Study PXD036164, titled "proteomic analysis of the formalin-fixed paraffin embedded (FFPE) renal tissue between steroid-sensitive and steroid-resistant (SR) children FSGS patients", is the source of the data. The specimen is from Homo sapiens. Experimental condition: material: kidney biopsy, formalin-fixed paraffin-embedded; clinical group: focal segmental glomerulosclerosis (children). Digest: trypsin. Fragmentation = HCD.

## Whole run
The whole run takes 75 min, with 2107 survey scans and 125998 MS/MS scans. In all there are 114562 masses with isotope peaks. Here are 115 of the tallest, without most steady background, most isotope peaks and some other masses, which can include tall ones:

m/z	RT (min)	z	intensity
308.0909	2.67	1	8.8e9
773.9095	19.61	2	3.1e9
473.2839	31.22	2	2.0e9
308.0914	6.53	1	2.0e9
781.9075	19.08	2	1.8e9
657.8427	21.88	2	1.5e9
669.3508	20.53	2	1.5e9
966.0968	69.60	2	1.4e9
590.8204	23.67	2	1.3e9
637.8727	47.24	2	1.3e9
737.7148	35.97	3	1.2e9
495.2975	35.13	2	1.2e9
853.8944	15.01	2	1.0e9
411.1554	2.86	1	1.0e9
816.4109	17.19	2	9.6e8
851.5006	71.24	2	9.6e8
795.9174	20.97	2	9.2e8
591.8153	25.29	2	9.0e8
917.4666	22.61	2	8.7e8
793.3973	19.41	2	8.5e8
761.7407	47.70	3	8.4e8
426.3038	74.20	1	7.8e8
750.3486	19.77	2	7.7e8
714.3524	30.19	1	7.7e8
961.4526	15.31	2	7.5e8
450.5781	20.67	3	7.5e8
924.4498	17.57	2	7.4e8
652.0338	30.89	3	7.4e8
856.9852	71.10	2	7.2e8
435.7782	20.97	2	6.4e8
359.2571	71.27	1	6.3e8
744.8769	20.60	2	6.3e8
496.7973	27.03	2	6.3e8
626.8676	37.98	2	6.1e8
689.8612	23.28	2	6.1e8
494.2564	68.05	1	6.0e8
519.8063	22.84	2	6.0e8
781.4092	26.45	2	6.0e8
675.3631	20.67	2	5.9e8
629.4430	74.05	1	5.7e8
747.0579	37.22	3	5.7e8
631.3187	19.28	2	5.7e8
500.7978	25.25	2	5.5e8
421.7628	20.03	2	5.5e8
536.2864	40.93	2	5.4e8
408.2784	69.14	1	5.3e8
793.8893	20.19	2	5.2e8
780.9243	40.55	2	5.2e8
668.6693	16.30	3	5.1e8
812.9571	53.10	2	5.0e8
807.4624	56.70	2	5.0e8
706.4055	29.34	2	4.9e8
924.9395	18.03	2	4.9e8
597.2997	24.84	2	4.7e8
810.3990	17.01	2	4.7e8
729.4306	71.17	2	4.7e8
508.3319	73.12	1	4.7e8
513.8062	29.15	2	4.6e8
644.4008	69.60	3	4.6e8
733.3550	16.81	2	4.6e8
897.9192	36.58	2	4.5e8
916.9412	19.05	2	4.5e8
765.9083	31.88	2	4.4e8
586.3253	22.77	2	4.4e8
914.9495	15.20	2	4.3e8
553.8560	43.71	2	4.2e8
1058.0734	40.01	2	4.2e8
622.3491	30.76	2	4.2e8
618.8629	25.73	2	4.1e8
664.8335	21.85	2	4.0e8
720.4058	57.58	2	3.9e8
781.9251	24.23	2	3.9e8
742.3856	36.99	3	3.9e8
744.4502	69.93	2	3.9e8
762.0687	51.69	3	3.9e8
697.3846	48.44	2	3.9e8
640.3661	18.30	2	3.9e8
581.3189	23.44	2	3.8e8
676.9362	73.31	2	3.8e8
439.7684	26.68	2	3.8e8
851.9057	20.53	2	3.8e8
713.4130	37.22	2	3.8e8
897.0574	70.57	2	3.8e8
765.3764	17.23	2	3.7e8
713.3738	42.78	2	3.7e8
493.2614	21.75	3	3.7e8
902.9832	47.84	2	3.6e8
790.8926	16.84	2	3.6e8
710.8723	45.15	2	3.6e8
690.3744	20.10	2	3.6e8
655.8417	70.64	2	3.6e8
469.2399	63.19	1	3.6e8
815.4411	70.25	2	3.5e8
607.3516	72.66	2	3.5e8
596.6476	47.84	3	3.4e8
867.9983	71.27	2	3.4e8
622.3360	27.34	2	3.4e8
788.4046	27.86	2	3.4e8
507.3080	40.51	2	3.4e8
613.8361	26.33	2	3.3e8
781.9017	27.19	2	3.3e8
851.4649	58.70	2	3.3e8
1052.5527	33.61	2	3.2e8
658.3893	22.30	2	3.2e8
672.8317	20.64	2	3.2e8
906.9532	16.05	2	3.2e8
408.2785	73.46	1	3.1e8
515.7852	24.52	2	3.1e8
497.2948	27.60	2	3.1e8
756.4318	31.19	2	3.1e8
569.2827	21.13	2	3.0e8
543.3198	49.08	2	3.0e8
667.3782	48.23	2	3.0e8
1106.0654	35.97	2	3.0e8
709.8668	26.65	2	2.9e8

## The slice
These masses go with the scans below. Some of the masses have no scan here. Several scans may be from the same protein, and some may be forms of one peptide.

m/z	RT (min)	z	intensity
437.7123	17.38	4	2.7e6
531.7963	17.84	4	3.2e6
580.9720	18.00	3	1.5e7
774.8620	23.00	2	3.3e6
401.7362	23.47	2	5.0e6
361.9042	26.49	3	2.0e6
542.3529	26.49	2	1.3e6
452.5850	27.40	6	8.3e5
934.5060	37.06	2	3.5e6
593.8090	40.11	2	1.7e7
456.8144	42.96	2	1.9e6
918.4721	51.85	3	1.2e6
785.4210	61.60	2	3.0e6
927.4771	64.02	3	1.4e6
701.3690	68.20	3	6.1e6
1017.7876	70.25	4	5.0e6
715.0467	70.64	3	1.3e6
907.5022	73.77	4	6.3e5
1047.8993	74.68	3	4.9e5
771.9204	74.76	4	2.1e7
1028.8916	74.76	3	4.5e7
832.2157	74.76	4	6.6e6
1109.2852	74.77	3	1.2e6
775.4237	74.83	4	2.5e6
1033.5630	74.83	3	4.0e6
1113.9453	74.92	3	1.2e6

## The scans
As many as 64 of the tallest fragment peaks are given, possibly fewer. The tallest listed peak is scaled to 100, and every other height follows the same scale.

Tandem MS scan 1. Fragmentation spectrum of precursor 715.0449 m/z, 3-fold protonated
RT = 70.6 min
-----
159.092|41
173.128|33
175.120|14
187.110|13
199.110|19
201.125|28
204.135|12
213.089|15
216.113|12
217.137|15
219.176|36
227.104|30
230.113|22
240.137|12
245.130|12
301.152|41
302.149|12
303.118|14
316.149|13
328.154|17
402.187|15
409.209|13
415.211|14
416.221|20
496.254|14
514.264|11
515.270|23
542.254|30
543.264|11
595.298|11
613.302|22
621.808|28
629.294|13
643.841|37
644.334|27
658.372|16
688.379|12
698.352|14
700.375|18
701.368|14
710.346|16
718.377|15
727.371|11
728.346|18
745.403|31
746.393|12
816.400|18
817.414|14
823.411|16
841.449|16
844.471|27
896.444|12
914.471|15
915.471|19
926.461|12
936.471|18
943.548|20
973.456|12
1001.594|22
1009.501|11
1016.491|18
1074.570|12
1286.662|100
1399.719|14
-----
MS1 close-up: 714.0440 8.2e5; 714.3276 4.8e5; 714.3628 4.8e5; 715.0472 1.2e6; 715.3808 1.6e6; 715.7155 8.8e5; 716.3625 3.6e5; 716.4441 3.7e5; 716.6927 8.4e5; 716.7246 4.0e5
Ranking:
1. ISGWTQALPDMVVSH[+57.0215]LFGK 0.70
Protein: Protein NDRG1 (NDRG1, Q92597), if the peptide is right
Matched peaks:
159.092  immonium W
173.128  a2
187.110  y2-NH3
201.125  b2
204.135  y2
240.137  b3-H2O
301.152  internal TQA
595.298  y10++
643.841  y11++
658.372  y5
700.375  y12++
727.371  y13-NH3++
745.403  y6
841.449  y15-H2O++
844.471  y7
943.548  y8
1074.570  y9
1286.662  y11

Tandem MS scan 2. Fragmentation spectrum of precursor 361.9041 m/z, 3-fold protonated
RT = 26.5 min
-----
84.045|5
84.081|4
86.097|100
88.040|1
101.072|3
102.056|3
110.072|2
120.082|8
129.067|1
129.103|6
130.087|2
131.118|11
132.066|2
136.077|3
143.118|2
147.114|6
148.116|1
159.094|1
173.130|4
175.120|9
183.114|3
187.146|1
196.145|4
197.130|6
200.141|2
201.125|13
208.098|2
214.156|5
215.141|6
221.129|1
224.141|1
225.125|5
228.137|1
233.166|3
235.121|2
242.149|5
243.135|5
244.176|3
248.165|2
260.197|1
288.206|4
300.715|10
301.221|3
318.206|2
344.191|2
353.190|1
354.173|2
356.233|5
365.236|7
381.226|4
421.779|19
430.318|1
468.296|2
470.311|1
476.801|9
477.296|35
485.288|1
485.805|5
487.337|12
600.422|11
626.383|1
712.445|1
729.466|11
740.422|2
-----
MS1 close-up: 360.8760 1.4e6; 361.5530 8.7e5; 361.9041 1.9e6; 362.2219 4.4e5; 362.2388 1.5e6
Ranking:
1. LQELKAILR 0.85
2. LQLEKAILR 0.05
Two adjacent residues could be the other way round.
Protein: Mediator of RNA polymerase II transcription subunit 14 (MED14, O60244)
Matched peaks for the first candidate:
84.045  immonium E-H2O
84.081  immonium K-NH3
86.097  immonium L/I
101.072  immonium Q
102.056  immonium E
175.120  y1
200.141  internal KA
214.156  a2
215.141  internal EL-CO
224.141  b2-H2O
225.125  b2-NH3
242.149  b2
243.135  internal EL
288.206  y2
300.715  y5++
421.779  y7++
476.801  y8-H2O++
477.296  y8-NH3++
485.805  y8++
600.422  y5

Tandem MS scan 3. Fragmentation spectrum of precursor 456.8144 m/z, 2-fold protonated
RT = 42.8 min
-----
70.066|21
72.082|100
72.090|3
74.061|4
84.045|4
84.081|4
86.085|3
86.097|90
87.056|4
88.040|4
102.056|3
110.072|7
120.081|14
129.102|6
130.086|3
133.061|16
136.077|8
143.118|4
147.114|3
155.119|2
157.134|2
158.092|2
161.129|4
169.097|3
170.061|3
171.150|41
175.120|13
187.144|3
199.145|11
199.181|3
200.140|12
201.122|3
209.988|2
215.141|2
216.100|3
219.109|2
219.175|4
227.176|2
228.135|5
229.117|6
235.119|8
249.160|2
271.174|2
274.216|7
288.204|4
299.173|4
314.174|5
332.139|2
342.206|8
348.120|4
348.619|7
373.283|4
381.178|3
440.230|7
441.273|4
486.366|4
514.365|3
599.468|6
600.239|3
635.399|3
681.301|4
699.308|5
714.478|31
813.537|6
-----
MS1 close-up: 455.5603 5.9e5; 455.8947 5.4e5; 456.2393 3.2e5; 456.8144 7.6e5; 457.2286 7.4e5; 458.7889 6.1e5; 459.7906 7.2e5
Ranking: no confident match

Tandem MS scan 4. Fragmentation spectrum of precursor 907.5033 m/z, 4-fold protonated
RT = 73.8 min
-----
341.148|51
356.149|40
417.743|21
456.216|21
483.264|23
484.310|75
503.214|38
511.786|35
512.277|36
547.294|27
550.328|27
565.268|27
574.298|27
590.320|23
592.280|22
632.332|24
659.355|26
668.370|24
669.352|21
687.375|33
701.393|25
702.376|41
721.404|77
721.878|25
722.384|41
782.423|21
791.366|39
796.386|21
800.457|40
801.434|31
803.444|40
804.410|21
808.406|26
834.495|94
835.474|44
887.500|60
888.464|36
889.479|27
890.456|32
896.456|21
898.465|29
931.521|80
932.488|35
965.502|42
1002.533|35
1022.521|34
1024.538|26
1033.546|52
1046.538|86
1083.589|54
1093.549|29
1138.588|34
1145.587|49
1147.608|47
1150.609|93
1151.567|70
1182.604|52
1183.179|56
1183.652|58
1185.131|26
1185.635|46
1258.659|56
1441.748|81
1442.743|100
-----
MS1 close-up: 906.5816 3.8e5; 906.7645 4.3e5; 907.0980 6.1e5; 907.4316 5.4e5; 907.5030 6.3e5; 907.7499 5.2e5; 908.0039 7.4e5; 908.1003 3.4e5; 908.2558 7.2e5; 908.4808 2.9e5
Ranking:
1. HVTVIGGGLMGAGIAQVAAATGHTVVLVDQTE[+14.0157]DILAK 0.20
2. HVTVIGGGLMGAGIAQVAAATGHTVVLVDQTED[+14.0157]ILAK 0.15
3. HVTVIGGGLMGAGIAQVAAATGHTVVLVDQTEDILAK[+14.0157] 0.05
Too few site-determining ions to place the modification firmly.
Protein: Hydroxyacyl-coenzyme A dehydrogenase, mitochondrial (HADH, Q16836), if the peptide is right
Matched peaks for the first candidate:
417.743  b9++
483.264  b10++
511.786  b11++
547.294  b12++
550.328  b5
721.404  b8
803.444  y7
834.495  b9
931.521  y8
1024.538  y20-H2O++
1033.546  y20++
1046.538  y9
1138.588  y22-NH3++
1145.587  y10
1150.609  b13
1185.131  b26++
1185.635  b26++ isotope

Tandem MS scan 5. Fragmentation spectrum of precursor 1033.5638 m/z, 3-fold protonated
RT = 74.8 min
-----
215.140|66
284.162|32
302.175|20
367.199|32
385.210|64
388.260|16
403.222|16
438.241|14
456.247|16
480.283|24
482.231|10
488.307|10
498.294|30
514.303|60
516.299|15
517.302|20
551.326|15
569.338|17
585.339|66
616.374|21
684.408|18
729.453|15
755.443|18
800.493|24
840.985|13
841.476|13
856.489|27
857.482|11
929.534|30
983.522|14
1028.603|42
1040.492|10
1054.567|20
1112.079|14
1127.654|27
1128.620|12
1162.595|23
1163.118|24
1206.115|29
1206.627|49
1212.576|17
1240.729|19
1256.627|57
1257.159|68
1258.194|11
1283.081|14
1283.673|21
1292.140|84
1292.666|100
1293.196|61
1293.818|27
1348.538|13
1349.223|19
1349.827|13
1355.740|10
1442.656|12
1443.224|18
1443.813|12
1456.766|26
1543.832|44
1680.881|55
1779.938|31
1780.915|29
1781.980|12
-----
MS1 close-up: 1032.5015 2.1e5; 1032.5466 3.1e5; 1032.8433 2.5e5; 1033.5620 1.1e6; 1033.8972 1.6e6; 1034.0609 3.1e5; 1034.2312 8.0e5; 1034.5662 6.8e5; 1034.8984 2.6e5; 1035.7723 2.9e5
Ranking:
1. TLSTIATSTDAASVVHSTDLVVEAIVENLK[+14.0157] 0.65
2. TLSTIATSTDAASVVHSTDLVVEAIVE[+14.0157]NLK 0.15
Too few site-determining ions to place the modification firmly.
Protein: Hydroxyacyl-coenzyme A dehydrogenase, mitochondrial (HADH, Q16836), if the peptide is right
Matched peaks for the first candidate:
215.140  b2
284.162  b3-H2O
302.175  b3
385.210  b4-H2O
388.260  y3
403.222  b4
456.247  internal IVEN
488.307  a5
498.294  b5-H2O
516.299  b5
517.302  y4
569.338  b6-H2O
616.374  y5
729.453  y6
800.493  y7
929.534  y8
1028.603  y9
1054.567  y20++
1112.079  y21++
1127.654  y10
1206.115  y23++
1206.627  y23++ isotope
1240.729  y11
1283.673  y25-NH3++
1543.832  y14

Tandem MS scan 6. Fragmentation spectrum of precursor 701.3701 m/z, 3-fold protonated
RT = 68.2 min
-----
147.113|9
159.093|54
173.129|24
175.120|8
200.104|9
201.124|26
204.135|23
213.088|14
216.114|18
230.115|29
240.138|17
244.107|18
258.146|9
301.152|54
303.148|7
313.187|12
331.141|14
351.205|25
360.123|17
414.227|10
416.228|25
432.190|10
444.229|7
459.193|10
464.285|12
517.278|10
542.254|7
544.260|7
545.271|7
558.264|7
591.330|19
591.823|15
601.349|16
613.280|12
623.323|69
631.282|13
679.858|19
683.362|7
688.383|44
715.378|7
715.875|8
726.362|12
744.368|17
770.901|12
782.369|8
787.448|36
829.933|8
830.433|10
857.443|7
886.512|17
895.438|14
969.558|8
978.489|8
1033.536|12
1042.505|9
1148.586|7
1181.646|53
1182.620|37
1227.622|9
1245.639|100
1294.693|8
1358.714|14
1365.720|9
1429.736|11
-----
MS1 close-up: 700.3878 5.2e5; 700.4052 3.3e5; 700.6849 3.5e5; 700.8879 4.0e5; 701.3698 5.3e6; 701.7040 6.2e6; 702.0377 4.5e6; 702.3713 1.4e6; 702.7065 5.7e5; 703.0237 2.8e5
Ranking:
1. ISGWTQALPDM[+15.9949]VVSHLFGK 0.99
Protein: Protein NDRG1 (NDRG1, Q92597)
Matched peaks:
147.113  y1
159.093  immonium W
173.129  a2
200.104  internal QA
201.124  b2
204.135  y2
213.088  internal PD
216.114  internal GW-CO
230.115  internal TQ
240.138  b3-H2O
244.107  internal GW
258.146  b3
301.152  internal TQA
313.187  internal QAL
331.141  internal SGW
351.205  y3
360.123  internal PDM[+15.9949]
416.228  a4
432.190  internal SGWT
444.229  b4
459.193  internal PDM[+15.9949]V
464.285  y4
517.278  y9++
545.271  b5
558.264  internal PDM[+15.9949]VV
601.349  y5
623.323  y11++
679.858  y12++
688.383  y6
715.378  y13++
715.875  y13++ isotope
726.362  b7-H2O
744.368  b7
770.901  y14-NH3++
787.448  y7
829.933  y15++
830.433  y15++ isotope
857.443  b8
886.512  y8
969.558  y9-CH4SO
978.489  b18++
1033.536  y9
1148.586  y10
1227.622  y11-H2O
1245.639  y11
1358.714  y12
1429.736  y13

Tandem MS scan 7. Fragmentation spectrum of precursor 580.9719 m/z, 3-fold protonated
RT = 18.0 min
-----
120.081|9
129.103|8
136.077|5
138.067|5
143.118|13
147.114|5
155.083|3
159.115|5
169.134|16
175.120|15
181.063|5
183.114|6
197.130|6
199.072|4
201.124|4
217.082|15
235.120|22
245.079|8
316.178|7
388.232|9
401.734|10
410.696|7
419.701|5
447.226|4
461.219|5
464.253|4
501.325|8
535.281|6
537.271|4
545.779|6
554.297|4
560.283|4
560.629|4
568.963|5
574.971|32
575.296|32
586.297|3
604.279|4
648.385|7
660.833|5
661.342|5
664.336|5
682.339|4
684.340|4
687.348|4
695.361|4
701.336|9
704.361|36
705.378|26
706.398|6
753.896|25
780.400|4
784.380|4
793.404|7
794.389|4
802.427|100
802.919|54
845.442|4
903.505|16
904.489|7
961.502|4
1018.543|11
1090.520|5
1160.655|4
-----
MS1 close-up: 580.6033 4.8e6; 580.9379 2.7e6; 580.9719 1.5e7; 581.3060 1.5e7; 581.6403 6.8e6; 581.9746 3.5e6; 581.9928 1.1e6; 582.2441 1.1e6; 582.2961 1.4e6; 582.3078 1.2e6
Ranking:
1. HPVSC[+57.0215]K[+14.0157]DTPGFIVNR 0.85
Protein: Hydroxyacyl-coenzyme A dehydrogenase, mitochondrial (HADH, Q16836)
Matched peaks:
120.081  immonium F
155.083  internal PG
169.134  internal PV-CO
175.120  y1
197.130  internal PV
199.072  internal DT-H2O
217.082  internal DT
235.120  b2
316.178  b3-H2O
388.232  y3
401.734  y7++
410.696  b7-H2O++
419.701  b7++
461.219  b8-H2O++
501.325  y4
535.281  y14+++
574.971  p-H2O+++
575.296  p-NH3+++
648.385  y5
660.833  y11++
695.361  y12-H2O++
701.336  internal PVSC[+57.0215]K[+14.0157]D
704.361  y12++
753.896  y13++
793.404  y14-H2O++
802.427  y14++
903.505  y8
1018.543  y9
1160.655  y10

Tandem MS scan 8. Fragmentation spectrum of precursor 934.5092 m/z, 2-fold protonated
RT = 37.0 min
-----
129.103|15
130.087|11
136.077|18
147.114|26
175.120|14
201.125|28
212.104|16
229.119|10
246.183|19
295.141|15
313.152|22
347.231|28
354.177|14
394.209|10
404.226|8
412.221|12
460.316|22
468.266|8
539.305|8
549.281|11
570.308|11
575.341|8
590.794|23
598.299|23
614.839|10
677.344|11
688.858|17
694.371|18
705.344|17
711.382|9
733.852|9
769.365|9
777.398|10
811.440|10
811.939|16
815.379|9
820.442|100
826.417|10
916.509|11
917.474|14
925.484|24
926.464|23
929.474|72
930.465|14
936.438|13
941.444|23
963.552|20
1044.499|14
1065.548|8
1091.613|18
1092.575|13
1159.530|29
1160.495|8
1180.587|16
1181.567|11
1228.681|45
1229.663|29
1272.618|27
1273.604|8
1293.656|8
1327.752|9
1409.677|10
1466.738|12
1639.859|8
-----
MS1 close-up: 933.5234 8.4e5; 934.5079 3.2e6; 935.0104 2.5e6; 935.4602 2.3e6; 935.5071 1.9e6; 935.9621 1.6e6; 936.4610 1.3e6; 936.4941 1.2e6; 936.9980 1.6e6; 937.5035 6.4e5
Ranking:
1. EVPNTVHQFQLDITVK 0.99
Protein: NADH dehydrogenase [ubiquinone] 1 alpha subcomplex subunit 6 (NDUFA6, P56556)
Matched peaks:
129.103  y1-H2O
130.087  y1-NH3
147.114  y1
201.125  a2
212.104  internal PN
229.119  b2
246.183  y2
295.141  internal PNT-H2O
313.152  internal PNT
347.231  y3
412.221  internal VPNT
460.316  y4
549.281  internal PNTVH
575.341  y5
590.794  b10++
614.839  y10++
677.344  internal PNTVHQ
777.398  b7
811.440  y14-H2O++
811.939  y14-NH3++
820.442  y14++
925.484  p-H2O++
963.552  y8
1091.613  y9
1180.587  b10
1228.681  y10
1293.656  b11
1327.752  y11
1639.859  y14

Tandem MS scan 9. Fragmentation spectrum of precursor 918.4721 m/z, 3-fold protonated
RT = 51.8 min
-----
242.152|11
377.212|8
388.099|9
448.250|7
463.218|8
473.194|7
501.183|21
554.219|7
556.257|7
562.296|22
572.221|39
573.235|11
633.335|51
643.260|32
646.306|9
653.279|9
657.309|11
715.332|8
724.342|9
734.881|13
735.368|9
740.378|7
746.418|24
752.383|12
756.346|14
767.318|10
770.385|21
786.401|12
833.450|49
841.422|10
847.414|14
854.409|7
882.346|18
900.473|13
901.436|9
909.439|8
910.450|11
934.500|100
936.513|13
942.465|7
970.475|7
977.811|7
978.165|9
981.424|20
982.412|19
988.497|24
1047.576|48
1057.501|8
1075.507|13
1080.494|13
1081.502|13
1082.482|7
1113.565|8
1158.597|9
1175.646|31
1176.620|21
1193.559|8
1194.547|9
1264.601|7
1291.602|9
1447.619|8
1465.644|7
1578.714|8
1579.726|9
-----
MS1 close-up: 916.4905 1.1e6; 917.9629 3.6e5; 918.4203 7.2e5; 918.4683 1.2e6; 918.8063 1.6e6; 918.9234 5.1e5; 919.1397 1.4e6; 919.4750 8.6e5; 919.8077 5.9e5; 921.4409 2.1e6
Ranking:
1. FAAEHTIFASN[+0.9840]TSSLQITSIANATTR 0.95
Protein: Hydroxyacyl-coenzyme A dehydrogenase, mitochondrial (HADH, Q16836)
Matched peaks:
242.152  internal LQ
377.212  y3
448.250  y4
556.257  b5
562.296  y5
633.335  y6
646.306  b12++
657.309  b6
724.342  b14-H2O++
746.418  y7
752.383  b7-H2O
770.385  b7
833.450  y8
901.436  b17-H2O++
910.450  b17++
934.500  y9
970.475  b9-H2O
988.497  b9
1047.576  y10
1057.501  b10-H2O
1075.507  b10
1158.597  y11-NH3
1175.646  y11
1291.602  b12
1465.644  b14
1578.714  b15
1579.726  b15 isotope

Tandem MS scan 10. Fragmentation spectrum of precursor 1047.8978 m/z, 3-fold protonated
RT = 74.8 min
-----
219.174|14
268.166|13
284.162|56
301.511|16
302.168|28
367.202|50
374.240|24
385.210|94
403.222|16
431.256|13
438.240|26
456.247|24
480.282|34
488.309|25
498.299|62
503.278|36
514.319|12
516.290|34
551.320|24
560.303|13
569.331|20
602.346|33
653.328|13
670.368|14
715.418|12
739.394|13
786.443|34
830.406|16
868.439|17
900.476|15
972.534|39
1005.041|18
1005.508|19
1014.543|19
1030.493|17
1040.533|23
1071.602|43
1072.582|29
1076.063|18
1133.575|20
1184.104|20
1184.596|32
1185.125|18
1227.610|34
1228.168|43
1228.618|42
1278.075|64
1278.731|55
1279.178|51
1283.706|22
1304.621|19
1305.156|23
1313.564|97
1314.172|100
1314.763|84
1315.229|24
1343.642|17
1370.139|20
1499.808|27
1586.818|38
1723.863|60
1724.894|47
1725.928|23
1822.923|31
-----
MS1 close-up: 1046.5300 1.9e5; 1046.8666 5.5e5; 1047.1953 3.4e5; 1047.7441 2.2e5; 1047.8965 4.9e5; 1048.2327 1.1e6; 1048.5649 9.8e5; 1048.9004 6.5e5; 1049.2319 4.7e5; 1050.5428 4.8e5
Ranking:
1. TLSTIATSTDAASVVHSTDLVVE[+57.0215]AIVENLK 0.40
Protein: Hydroxyacyl-coenzyme A dehydrogenase, mitochondrial (HADH, Q16836), if the peptide is right
Matched peaks:
284.162  b3-H2O
302.168  b3
374.240  y3
385.210  b4-H2O
403.222  b4
498.299  b5-H2O
503.278  y4
516.290  b5
569.331  b6-H2O
602.346  y5
670.368  b7-H2O
715.418  y6
972.534  y8
1005.041  y18++
1071.602  y9
1076.063  y20++
1133.575  b12
1184.104  y22++
1184.596  y22++ isotope
1227.610  y23++
1305.156  y25-NH3++
1499.808  y13

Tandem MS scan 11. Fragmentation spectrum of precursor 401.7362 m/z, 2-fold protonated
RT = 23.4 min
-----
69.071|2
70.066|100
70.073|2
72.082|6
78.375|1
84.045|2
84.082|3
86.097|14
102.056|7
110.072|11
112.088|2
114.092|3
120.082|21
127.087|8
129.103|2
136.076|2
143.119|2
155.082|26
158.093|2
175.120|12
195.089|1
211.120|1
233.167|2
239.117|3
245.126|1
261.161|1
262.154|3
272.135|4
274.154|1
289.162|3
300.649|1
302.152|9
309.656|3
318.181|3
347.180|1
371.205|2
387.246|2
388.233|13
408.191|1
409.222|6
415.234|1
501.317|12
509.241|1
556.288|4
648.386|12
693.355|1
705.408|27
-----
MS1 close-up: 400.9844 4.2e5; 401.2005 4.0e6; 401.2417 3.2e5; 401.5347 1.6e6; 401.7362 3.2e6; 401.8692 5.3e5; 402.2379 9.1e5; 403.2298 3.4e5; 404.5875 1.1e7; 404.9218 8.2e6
Against scan 7, the neutral mass is about 938.44 Da lighter. Shared peaks include scan 7's y1, y3, y4 and y5.
Ranking:
1. PGFIVNR 0.99
Protein: Hydroxyacyl-coenzyme A dehydrogenase, mitochondrial (HADH, Q16836)
Matched peaks:
70.066  immonium P
72.082  immonium V
86.097  immonium L/I
112.088  immonium R-NH3
120.082  immonium F
127.087  a2
155.082  b2
158.093  y1-NH3
175.120  y1
233.167  internal FI-CO
261.161  internal FI
272.135  y2-NH3
274.154  a3
289.162  y2
302.152  b3
318.181  internal GFI
371.205  y3-NH3
388.233  y3
415.234  b4
501.317  y4
648.386  y5
705.408  y6

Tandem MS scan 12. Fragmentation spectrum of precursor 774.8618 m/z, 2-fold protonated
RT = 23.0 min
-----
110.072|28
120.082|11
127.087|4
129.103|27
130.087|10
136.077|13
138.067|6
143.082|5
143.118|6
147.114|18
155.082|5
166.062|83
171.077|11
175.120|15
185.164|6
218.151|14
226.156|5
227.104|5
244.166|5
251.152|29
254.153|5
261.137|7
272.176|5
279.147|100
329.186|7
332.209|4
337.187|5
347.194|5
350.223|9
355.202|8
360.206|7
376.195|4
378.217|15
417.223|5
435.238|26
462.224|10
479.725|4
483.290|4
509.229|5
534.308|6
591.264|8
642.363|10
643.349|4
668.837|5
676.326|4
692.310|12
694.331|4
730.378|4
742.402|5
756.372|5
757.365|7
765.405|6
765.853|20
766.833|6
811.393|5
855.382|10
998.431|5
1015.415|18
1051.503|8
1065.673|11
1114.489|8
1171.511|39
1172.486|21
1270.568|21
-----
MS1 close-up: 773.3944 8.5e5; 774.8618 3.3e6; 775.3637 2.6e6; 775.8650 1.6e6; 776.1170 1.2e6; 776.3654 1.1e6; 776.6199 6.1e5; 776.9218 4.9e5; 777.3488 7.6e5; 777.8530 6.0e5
Ranking:
1. [+27.9949]-HLVGVC[+57.0215]YTEDEAK 0.90
Protein: Cytochrome c1, heme protein, mitochondrial (CYC1, P08574)
Matched peaks:
110.072  immonium H
129.103  y1-H2O
130.087  y1-NH3
136.077  immonium Y
138.067  a1
147.114  y1
166.062  b1
218.151  y2
251.152  a2
261.137  b2-H2O
279.147  b2
329.186  y3-H2O
347.194  y3
350.223  a3
360.206  b3-H2O
378.217  b3
417.223  b4-H2O
435.238  b4
462.224  y4
479.725  b8++
534.308  b5
591.264  y5
676.326  b6-H2O
692.310  y6
694.331  b6
765.853  p-H2O++
855.382  y7
1015.415  y8
1114.489  y9
1171.511  y10
1270.568  y11

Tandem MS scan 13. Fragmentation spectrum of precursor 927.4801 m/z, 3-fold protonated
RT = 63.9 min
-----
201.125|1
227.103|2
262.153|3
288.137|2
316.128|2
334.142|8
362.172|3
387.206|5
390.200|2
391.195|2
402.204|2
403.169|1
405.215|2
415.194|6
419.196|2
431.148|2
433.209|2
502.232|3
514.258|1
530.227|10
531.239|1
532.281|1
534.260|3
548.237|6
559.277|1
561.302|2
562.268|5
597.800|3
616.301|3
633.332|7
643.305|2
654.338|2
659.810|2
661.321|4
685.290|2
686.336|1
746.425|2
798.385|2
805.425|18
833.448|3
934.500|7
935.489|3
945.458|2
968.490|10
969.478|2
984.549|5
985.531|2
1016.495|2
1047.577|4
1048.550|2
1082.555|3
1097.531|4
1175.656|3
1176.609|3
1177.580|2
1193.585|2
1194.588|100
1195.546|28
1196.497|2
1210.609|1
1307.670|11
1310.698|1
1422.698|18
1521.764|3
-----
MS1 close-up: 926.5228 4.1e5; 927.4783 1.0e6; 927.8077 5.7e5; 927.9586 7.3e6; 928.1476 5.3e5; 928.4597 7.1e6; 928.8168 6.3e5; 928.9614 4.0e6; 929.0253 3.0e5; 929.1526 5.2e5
Ranking:
1. [+27.9949]-FAAEHTIFASNTSSLQITSIANATTR 0.30
2. FAAEHT[+27.9949]IFASNTSSLQITSIANATTR 0.10
Too few site-determining ions to place the modification firmly.
Protein: Hydroxyacyl-coenzyme A dehydrogenase, mitochondrial (HADH, Q16836), if the peptide is right
Matched peaks for the first candidate:
334.142  b6-H2O++
616.301  y6-NH3
633.332  y6
659.810  b12++
685.290  b6
746.425  y7
798.385  b7
833.448  y8
934.500  y9
945.458  b8
1016.495  b9
1047.577  y10
1048.550  y20++
1175.656  y11
1193.585  b23-H2O++

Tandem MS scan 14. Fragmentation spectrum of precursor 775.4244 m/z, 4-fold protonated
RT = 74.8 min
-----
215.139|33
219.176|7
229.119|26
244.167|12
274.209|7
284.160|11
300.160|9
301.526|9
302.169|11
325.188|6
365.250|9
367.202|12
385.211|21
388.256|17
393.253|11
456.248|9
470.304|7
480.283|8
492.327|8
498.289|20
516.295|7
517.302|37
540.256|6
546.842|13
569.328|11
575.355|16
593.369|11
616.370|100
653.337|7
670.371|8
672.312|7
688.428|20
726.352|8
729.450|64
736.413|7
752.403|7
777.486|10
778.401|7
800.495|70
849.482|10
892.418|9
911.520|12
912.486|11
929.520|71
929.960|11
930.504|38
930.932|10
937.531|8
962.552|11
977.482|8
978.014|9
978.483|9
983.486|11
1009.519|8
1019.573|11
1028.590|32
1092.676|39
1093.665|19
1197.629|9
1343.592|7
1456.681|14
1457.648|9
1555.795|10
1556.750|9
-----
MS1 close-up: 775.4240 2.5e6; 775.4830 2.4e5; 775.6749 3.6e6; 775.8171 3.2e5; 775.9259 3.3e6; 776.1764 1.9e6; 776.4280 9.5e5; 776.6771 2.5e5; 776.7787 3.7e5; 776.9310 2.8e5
Ranking: none found

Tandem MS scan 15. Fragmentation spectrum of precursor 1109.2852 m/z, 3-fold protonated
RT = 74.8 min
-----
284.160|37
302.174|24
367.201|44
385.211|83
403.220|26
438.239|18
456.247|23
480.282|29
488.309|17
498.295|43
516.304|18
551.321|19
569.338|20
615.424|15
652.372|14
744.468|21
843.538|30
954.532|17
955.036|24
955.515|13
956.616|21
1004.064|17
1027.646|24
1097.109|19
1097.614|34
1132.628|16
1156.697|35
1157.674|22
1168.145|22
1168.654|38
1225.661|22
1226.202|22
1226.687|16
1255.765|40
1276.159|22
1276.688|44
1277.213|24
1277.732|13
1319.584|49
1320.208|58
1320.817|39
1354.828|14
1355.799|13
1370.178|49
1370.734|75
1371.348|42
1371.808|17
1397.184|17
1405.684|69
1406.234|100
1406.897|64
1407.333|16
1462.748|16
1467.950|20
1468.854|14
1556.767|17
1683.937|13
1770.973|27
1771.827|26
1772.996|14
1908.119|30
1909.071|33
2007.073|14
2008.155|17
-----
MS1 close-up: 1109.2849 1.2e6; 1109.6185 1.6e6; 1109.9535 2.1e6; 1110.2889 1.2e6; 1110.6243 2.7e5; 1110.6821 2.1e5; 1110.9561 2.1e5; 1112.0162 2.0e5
Ranking:
1. TLSTIATSTDAASVVHSTDLVVEAIVENLK[+14.0157]VK 0.75
2. TLSTIATSTDAASVVHSTDLVVEAIVENLKVK[+14.0157] 0.05
Too few site-determining ions to place the modification firmly.
Protein: Hydroxyacyl-coenzyme A dehydrogenase, mitochondrial (HADH, Q16836), if the peptide is right
Matched peaks for the first candidate:
284.160  b3-H2O
302.174  b3
385.211  b4-H2O
403.220  b4
456.247  internal IVEN
488.309  a5
498.295  b5-H2O
516.304  b5
569.338  b6-H2O
615.424  y5
744.468  y6
843.538  y7
954.532  y17++
955.036  y17++ isotope
956.616  y8
1004.064  y18++
1027.646  y9
1097.109  y20++
1097.614  y20++ isotope
1132.628  y21++
1156.697  y10
1168.145  y22++
1168.654  y22++ isotope
1225.661  y23++
1255.765  y11
1354.828  y12

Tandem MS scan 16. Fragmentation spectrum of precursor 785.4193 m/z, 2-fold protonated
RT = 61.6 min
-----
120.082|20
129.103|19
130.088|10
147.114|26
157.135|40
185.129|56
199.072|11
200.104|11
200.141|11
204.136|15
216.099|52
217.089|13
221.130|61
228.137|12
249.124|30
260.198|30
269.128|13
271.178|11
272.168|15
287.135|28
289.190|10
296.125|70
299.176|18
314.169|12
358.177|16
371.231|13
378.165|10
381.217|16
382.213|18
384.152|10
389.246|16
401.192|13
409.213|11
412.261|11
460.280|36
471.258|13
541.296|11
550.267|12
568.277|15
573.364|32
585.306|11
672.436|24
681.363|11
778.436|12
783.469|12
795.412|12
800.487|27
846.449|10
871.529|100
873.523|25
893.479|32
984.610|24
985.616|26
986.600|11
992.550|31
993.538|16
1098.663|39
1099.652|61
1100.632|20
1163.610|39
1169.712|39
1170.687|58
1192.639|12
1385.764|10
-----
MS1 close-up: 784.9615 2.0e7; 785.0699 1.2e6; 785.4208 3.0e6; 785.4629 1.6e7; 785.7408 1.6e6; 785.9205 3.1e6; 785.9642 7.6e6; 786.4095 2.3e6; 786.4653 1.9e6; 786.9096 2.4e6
Ranking:
1. TFESLVDFSK[+27.9949]ALGK 0.90
Protein: Hydroxyacyl-coenzyme A dehydrogenase, mitochondrial (HADH, Q16836)
Matched peaks:
120.082  immonium F
129.103  y1-H2O
130.088  y1-NH3
147.114  y1
204.136  y2
221.130  a2
249.124  b2
371.231  y4-NH3
378.165  b3
381.217  y7-NH3++
778.436  y7
893.479  y8
992.550  y9
1192.639  y11

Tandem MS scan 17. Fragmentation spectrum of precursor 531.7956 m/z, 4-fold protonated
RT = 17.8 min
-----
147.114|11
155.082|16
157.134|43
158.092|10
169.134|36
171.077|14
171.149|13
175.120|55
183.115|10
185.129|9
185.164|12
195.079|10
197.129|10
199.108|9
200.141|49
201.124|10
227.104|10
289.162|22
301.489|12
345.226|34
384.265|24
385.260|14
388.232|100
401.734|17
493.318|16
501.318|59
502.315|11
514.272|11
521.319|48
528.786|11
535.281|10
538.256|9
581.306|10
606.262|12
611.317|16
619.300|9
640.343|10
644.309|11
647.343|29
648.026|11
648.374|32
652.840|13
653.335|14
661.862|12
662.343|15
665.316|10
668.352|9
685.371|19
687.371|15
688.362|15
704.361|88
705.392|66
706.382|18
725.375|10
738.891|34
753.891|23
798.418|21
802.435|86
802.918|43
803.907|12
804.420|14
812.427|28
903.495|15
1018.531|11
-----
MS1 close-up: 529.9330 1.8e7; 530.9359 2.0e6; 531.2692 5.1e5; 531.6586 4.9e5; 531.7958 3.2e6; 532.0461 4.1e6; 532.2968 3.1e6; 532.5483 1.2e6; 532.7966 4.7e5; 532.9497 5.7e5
Against scan 7, the neutral mass is about 383.26 Da heavier. Recurring here: scan 7's y4, y5, y7++, y8, y9, y12++, y13++ and y14+++. Shifted by that mass, divided by the ion's charge: that scan's b7++ to 611.317 (b11++ here).
Ranking:
1. ALGK[+14.0157]HPVSC[+57.0215]K[+14.0157]DTPGFIVNR 0.85
Protein: Hydroxyacyl-coenzyme A dehydrogenase, mitochondrial (HADH, Q16836)
Matched peaks:
155.082  internal PG
157.134  a2
158.092  y1-NH3
169.134  internal PV-CO
175.120  y1
185.129  b2
197.129  internal PV
199.108  internal TP
200.141  internal GK[+14.0157]
289.162  y2
384.265  b4
388.232  y3
401.734  y7++
501.318  y4
521.319  b5
535.281  y14+++
611.317  b11++
647.343  y17+++
648.374  y5
652.840  b12-H2O++
653.335  b12-NH3++
704.361  y12++
705.392  y6
738.891  b14++
753.891  y13++
803.907  b15-NH3++
812.427  b15++
903.495  y8
1018.531  y9

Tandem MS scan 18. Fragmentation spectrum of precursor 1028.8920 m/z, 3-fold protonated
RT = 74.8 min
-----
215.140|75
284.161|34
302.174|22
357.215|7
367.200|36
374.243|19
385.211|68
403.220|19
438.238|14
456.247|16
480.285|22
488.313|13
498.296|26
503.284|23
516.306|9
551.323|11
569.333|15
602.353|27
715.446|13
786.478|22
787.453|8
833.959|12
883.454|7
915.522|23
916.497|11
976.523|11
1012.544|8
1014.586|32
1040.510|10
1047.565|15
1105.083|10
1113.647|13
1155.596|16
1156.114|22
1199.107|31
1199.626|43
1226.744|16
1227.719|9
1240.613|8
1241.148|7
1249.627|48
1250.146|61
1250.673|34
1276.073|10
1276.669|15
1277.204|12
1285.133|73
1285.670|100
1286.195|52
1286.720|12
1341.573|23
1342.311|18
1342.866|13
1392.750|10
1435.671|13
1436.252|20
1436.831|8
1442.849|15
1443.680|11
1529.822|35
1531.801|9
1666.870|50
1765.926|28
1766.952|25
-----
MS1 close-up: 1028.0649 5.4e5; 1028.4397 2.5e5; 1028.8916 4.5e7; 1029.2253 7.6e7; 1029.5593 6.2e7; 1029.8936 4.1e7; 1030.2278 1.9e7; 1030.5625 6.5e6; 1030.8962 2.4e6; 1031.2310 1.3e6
Ranking:
1. TLSTIATSTDAASVVHSTDLVVEAIVENLK 0.99
Protein: Hydroxyacyl-coenzyme A dehydrogenase, mitochondrial (HADH, Q16836)
Matched peaks:
215.140  b2
284.161  b3-H2O
302.174  b3
357.215  y3-NH3
374.243  y3
385.211  b4-H2O
403.220  b4
456.247  internal IVEN
488.313  a5
498.296  b5-H2O
503.284  y4
516.306  b5
569.333  b6-H2O
602.353  y5
715.446  y6
786.478  y7
833.959  y15++
915.522  y8
976.523  y18++
1014.586  y9
1047.565  y20++
1105.083  y21++
1113.647  y10
1155.596  y22++
1199.107  y23++
1226.744  y11
1241.148  y24-NH3++
1276.669  y25-NH3++
1529.822  y14
1666.870  y15

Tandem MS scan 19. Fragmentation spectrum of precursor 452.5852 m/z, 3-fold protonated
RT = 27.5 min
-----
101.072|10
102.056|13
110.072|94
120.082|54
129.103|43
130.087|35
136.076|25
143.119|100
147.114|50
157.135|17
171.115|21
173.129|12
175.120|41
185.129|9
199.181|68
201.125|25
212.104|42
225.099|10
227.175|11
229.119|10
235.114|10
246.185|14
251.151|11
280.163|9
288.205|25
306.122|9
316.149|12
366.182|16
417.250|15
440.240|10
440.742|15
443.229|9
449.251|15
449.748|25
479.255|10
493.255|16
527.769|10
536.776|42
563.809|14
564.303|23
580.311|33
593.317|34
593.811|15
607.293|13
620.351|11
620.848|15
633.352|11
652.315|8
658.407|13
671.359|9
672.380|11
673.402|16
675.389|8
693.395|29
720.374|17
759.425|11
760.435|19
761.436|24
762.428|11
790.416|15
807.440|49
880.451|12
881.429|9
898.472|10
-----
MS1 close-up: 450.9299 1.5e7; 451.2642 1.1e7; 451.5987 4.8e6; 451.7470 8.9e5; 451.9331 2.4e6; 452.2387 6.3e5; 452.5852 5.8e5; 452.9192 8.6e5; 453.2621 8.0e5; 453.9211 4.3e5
Ranking:
1. GLLSSLDH[+57.0215]TSIR 0.70
Protein: Cytochrome c1, heme protein, mitochondrial (CYC1, P08574), if the peptide is right
Matched peaks:
110.072  immonium H
143.119  a2
171.115  b2
175.120  y1
288.205  y2
440.742  y7-H2O++
449.748  y7++
493.255  y8++
527.769  y9-H2O++
536.776  y9++
593.317  y10++
880.451  b8
898.472  y7

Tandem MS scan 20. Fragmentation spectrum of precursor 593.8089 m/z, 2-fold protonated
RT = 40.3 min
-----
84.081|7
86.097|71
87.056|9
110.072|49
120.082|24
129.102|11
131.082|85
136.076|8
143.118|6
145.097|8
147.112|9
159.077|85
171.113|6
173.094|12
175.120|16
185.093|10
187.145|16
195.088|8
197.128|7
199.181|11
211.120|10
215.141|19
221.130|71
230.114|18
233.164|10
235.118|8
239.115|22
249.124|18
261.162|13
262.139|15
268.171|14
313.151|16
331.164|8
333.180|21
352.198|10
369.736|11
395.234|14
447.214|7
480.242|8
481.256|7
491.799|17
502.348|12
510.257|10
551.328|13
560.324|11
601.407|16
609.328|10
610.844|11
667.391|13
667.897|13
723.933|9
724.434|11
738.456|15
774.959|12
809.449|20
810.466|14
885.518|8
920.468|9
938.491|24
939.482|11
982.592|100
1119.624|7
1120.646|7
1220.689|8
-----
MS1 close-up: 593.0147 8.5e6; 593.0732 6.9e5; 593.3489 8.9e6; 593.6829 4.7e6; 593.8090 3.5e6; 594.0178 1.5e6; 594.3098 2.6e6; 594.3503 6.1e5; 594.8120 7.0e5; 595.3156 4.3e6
Ranking: not identified

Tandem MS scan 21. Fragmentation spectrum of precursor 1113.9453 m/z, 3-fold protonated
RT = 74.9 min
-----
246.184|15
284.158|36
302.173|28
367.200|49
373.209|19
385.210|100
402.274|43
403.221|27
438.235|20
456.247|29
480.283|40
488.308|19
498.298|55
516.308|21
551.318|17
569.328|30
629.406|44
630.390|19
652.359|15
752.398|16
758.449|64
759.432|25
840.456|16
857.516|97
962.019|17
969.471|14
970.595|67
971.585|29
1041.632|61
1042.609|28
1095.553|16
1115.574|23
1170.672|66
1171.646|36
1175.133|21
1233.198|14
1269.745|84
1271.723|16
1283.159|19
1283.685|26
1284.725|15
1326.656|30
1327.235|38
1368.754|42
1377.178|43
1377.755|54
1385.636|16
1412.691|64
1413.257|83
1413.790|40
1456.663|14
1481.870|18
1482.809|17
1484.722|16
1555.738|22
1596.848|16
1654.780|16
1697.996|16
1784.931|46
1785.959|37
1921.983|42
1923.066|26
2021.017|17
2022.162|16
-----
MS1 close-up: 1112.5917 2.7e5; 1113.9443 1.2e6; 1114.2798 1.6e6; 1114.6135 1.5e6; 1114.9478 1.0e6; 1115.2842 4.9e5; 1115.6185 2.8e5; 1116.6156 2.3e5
Ranking:
1. TLSTIATSTDAASVVHSTDLVVEAIVENLK[+27.9949]VK 0.40
Protein: Hydroxyacyl-coenzyme A dehydrogenase, mitochondrial (HADH, Q16836), if the peptide is right
Matched peaks:
246.184  y2
284.158  b3-H2O
302.173  b3
373.209  internal STIA
385.210  b4-H2O
402.274  y3
403.221  b4
456.247  internal IVEN
488.308  a5
498.298  b5-H2O
516.308  b5
569.328  b6-H2O
629.406  y5
758.449  y6
857.516  y7
970.595  y8
1041.632  y9
1115.574  b12-H2O
1170.672  y10
1175.133  y22++
1269.745  y11
1368.754  y26-NH3++
1413.257  b28++
1481.870  y13
1697.996  y15

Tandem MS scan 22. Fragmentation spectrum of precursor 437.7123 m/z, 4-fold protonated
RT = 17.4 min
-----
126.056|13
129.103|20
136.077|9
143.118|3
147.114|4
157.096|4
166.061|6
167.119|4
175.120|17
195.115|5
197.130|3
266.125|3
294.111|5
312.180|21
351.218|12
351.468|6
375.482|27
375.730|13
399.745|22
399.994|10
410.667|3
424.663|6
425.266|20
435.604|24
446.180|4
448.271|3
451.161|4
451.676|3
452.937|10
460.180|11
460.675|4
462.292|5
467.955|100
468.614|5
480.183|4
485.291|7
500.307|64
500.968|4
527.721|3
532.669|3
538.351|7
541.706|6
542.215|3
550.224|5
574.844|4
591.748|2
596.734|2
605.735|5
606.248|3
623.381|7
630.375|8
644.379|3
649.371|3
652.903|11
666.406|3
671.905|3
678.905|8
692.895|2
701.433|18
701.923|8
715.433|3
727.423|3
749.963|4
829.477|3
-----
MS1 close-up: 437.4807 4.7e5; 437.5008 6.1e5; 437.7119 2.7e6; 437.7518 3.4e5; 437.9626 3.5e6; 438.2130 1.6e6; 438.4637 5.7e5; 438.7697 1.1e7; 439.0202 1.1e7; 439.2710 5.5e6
Ranking:
1. [+27.9949]-HQADAC[+57.0215]HAYQIIHR 0.85
Protein: Legumain (LGMN, Q99538)
Matched peaks:
136.077  immonium Y
166.061  b1
175.120  y1
266.125  a2
312.180  y2
424.663  b7++
425.266  y3
460.180  b8++
480.183  b4
538.351  y4
541.706  b9++
596.734  b10-H2O++
605.735  b10++
649.371  y5-NH3
666.406  y5
829.477  y6

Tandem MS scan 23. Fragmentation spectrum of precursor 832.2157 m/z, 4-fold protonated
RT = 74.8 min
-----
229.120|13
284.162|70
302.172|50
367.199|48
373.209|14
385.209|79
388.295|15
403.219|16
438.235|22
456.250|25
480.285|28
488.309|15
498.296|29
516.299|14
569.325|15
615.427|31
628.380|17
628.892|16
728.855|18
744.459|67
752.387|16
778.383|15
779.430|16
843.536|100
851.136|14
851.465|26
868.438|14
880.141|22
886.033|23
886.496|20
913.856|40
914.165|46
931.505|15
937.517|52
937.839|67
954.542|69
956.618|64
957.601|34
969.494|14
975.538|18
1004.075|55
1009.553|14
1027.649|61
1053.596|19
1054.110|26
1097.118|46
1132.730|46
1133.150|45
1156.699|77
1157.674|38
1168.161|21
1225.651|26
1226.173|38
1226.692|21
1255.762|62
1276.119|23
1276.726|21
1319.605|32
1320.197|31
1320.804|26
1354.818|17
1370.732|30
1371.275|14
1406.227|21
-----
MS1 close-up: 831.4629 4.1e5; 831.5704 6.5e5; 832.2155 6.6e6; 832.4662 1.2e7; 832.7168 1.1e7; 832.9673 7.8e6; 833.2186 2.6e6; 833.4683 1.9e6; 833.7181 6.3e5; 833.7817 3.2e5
Compared with scan 18, the neutral mass is about 241.18 Da heavier. The peaks in common include that scan's b3, b4 and b5. Shifted by that mass: that scan's y3 to 615.427 (y5 here), y4 to 744.459 (y6 here), y5 to 843.536 (y7 here), y6 to 956.618 (y8 here), y7 to 1027.649 (y9 here).
Ranking:
1. TLSTIATSTDAASVVHSTDLVVEAIVENLK[+14.0157]VK 0.75
2. TLSTIATSTDAASVVHSTDLVVEAIVENLKVK[+14.0157] 0.05
Too few site-determining ions to place the modification firmly.
Protein: Hydroxyacyl-coenzyme A dehydrogenase, mitochondrial (HADH, Q16836)
Matched peaks for the first candidate:
229.120  internal DL
284.162  b3-H2O
302.172  b3
373.209  internal STIA
385.209  b4-H2O
388.295  y3
403.219  b4
488.309  a5
498.296  b5-H2O
516.299  b5
569.325  b6-H2O
615.427  y5
628.380  y11++
744.459  y6
843.536  y7
851.136  y24+++
851.465  y24+++ isotope
880.141  y25+++
937.517  y27+++
954.542  y17++
956.618  y8
1004.075  y18++
1027.649  y9
1053.596  y19++
1097.118  y20++
1156.699  y10
1168.161  y22++
1255.762  y11
1354.818  y12

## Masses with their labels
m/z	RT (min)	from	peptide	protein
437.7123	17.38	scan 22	[+27.9949]-HQADAC[+57.0215]HAYQIIHR	LGMN
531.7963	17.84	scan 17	ALGK[+14.0157]HPVSC[+57.0215]K[+14.0157]DTPGFIVNR	HADH
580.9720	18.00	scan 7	HPVSC[+57.0215]K[+14.0157]DTPGFIVNR	HADH
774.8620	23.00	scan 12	[+27.9949]-HLVGVC[+57.0215]YTEDEAK	CYC1
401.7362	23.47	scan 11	PGFIVNR	HADH
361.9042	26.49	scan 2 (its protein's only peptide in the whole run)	LQELKAILR	MED14 (rests on one peptide)
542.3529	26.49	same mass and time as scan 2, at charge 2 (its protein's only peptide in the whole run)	LQELKAILR	MED14 (rests on one peptide)
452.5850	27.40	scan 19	GLLSSLDH[+57.0215]TSIR (uncertain)	CYC1, if the peptide is right
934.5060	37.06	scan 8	EVPNTVHQFQLDITVK	NDUFA6
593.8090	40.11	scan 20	no label	-
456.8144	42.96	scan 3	no label	-
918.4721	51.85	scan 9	FAAEHTIFASN[+0.9840]TSSLQITSIANATTR	HADH
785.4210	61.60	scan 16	TFESLVDFSK[+27.9949]ALGK	HADH
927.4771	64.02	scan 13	[+27.9949]-FAAEHTIFASNTSSLQITSIANATTR (only a guess)	HADH, if the peptide is right
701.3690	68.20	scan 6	ISGWTQALPDM[+15.9949]VVSHLFGK	NDRG1
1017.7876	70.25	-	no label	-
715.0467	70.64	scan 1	ISGWTQALPDMVVSH[+57.0215]LFGK (uncertain)	NDRG1, if the peptide is right
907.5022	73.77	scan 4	HVTVIGGGLMGAGIAQVAAATGHTVVLVDQTE[+14.0157]DILAK (only a guess)	HADH, if the peptide is right
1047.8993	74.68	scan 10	TLSTIATSTDAASVVHSTDLVVE[+57.0215]AIVENLK (only a guess)	HADH, if the peptide is right
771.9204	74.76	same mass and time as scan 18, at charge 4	TLSTIATSTDAASVVHSTDLVVEAIVENLK	HADH
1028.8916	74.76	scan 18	TLSTIATSTDAASVVHSTDLVVEAIVENLK	HADH
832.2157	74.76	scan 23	TLSTIATSTDAASVVHSTDLVVEAIVENLK[+14.0157]VK (site uncertain)	HADH
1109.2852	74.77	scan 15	TLSTIATSTDAASVVHSTDLVVEAIVENLK[+14.0157]VK (uncertain)	HADH, if the peptide is right
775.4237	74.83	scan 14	no label	-
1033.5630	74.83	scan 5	TLSTIATSTDAASVVHSTDLVVEAIVENLK[+14.0157] (uncertain)	HADH, if the peptide is right
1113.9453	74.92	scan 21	TLSTIATSTDAASVVHSTDLVVEAIVENLK[+27.9949]VK (only a guess)	HADH, if the peptide is right

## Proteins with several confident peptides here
- Scans 7, 9, 11, 16, 17, 18 and 23: 7 peptides of Hydroxyacyl-coenzyme A dehydrogenase, mitochondrial (HADH, Q16836). These scans cover residues 96-127, 137-162 and 193-221 of its 314 residues. Scans 4, 5, 10, 13, 15 and 21 may belong here too.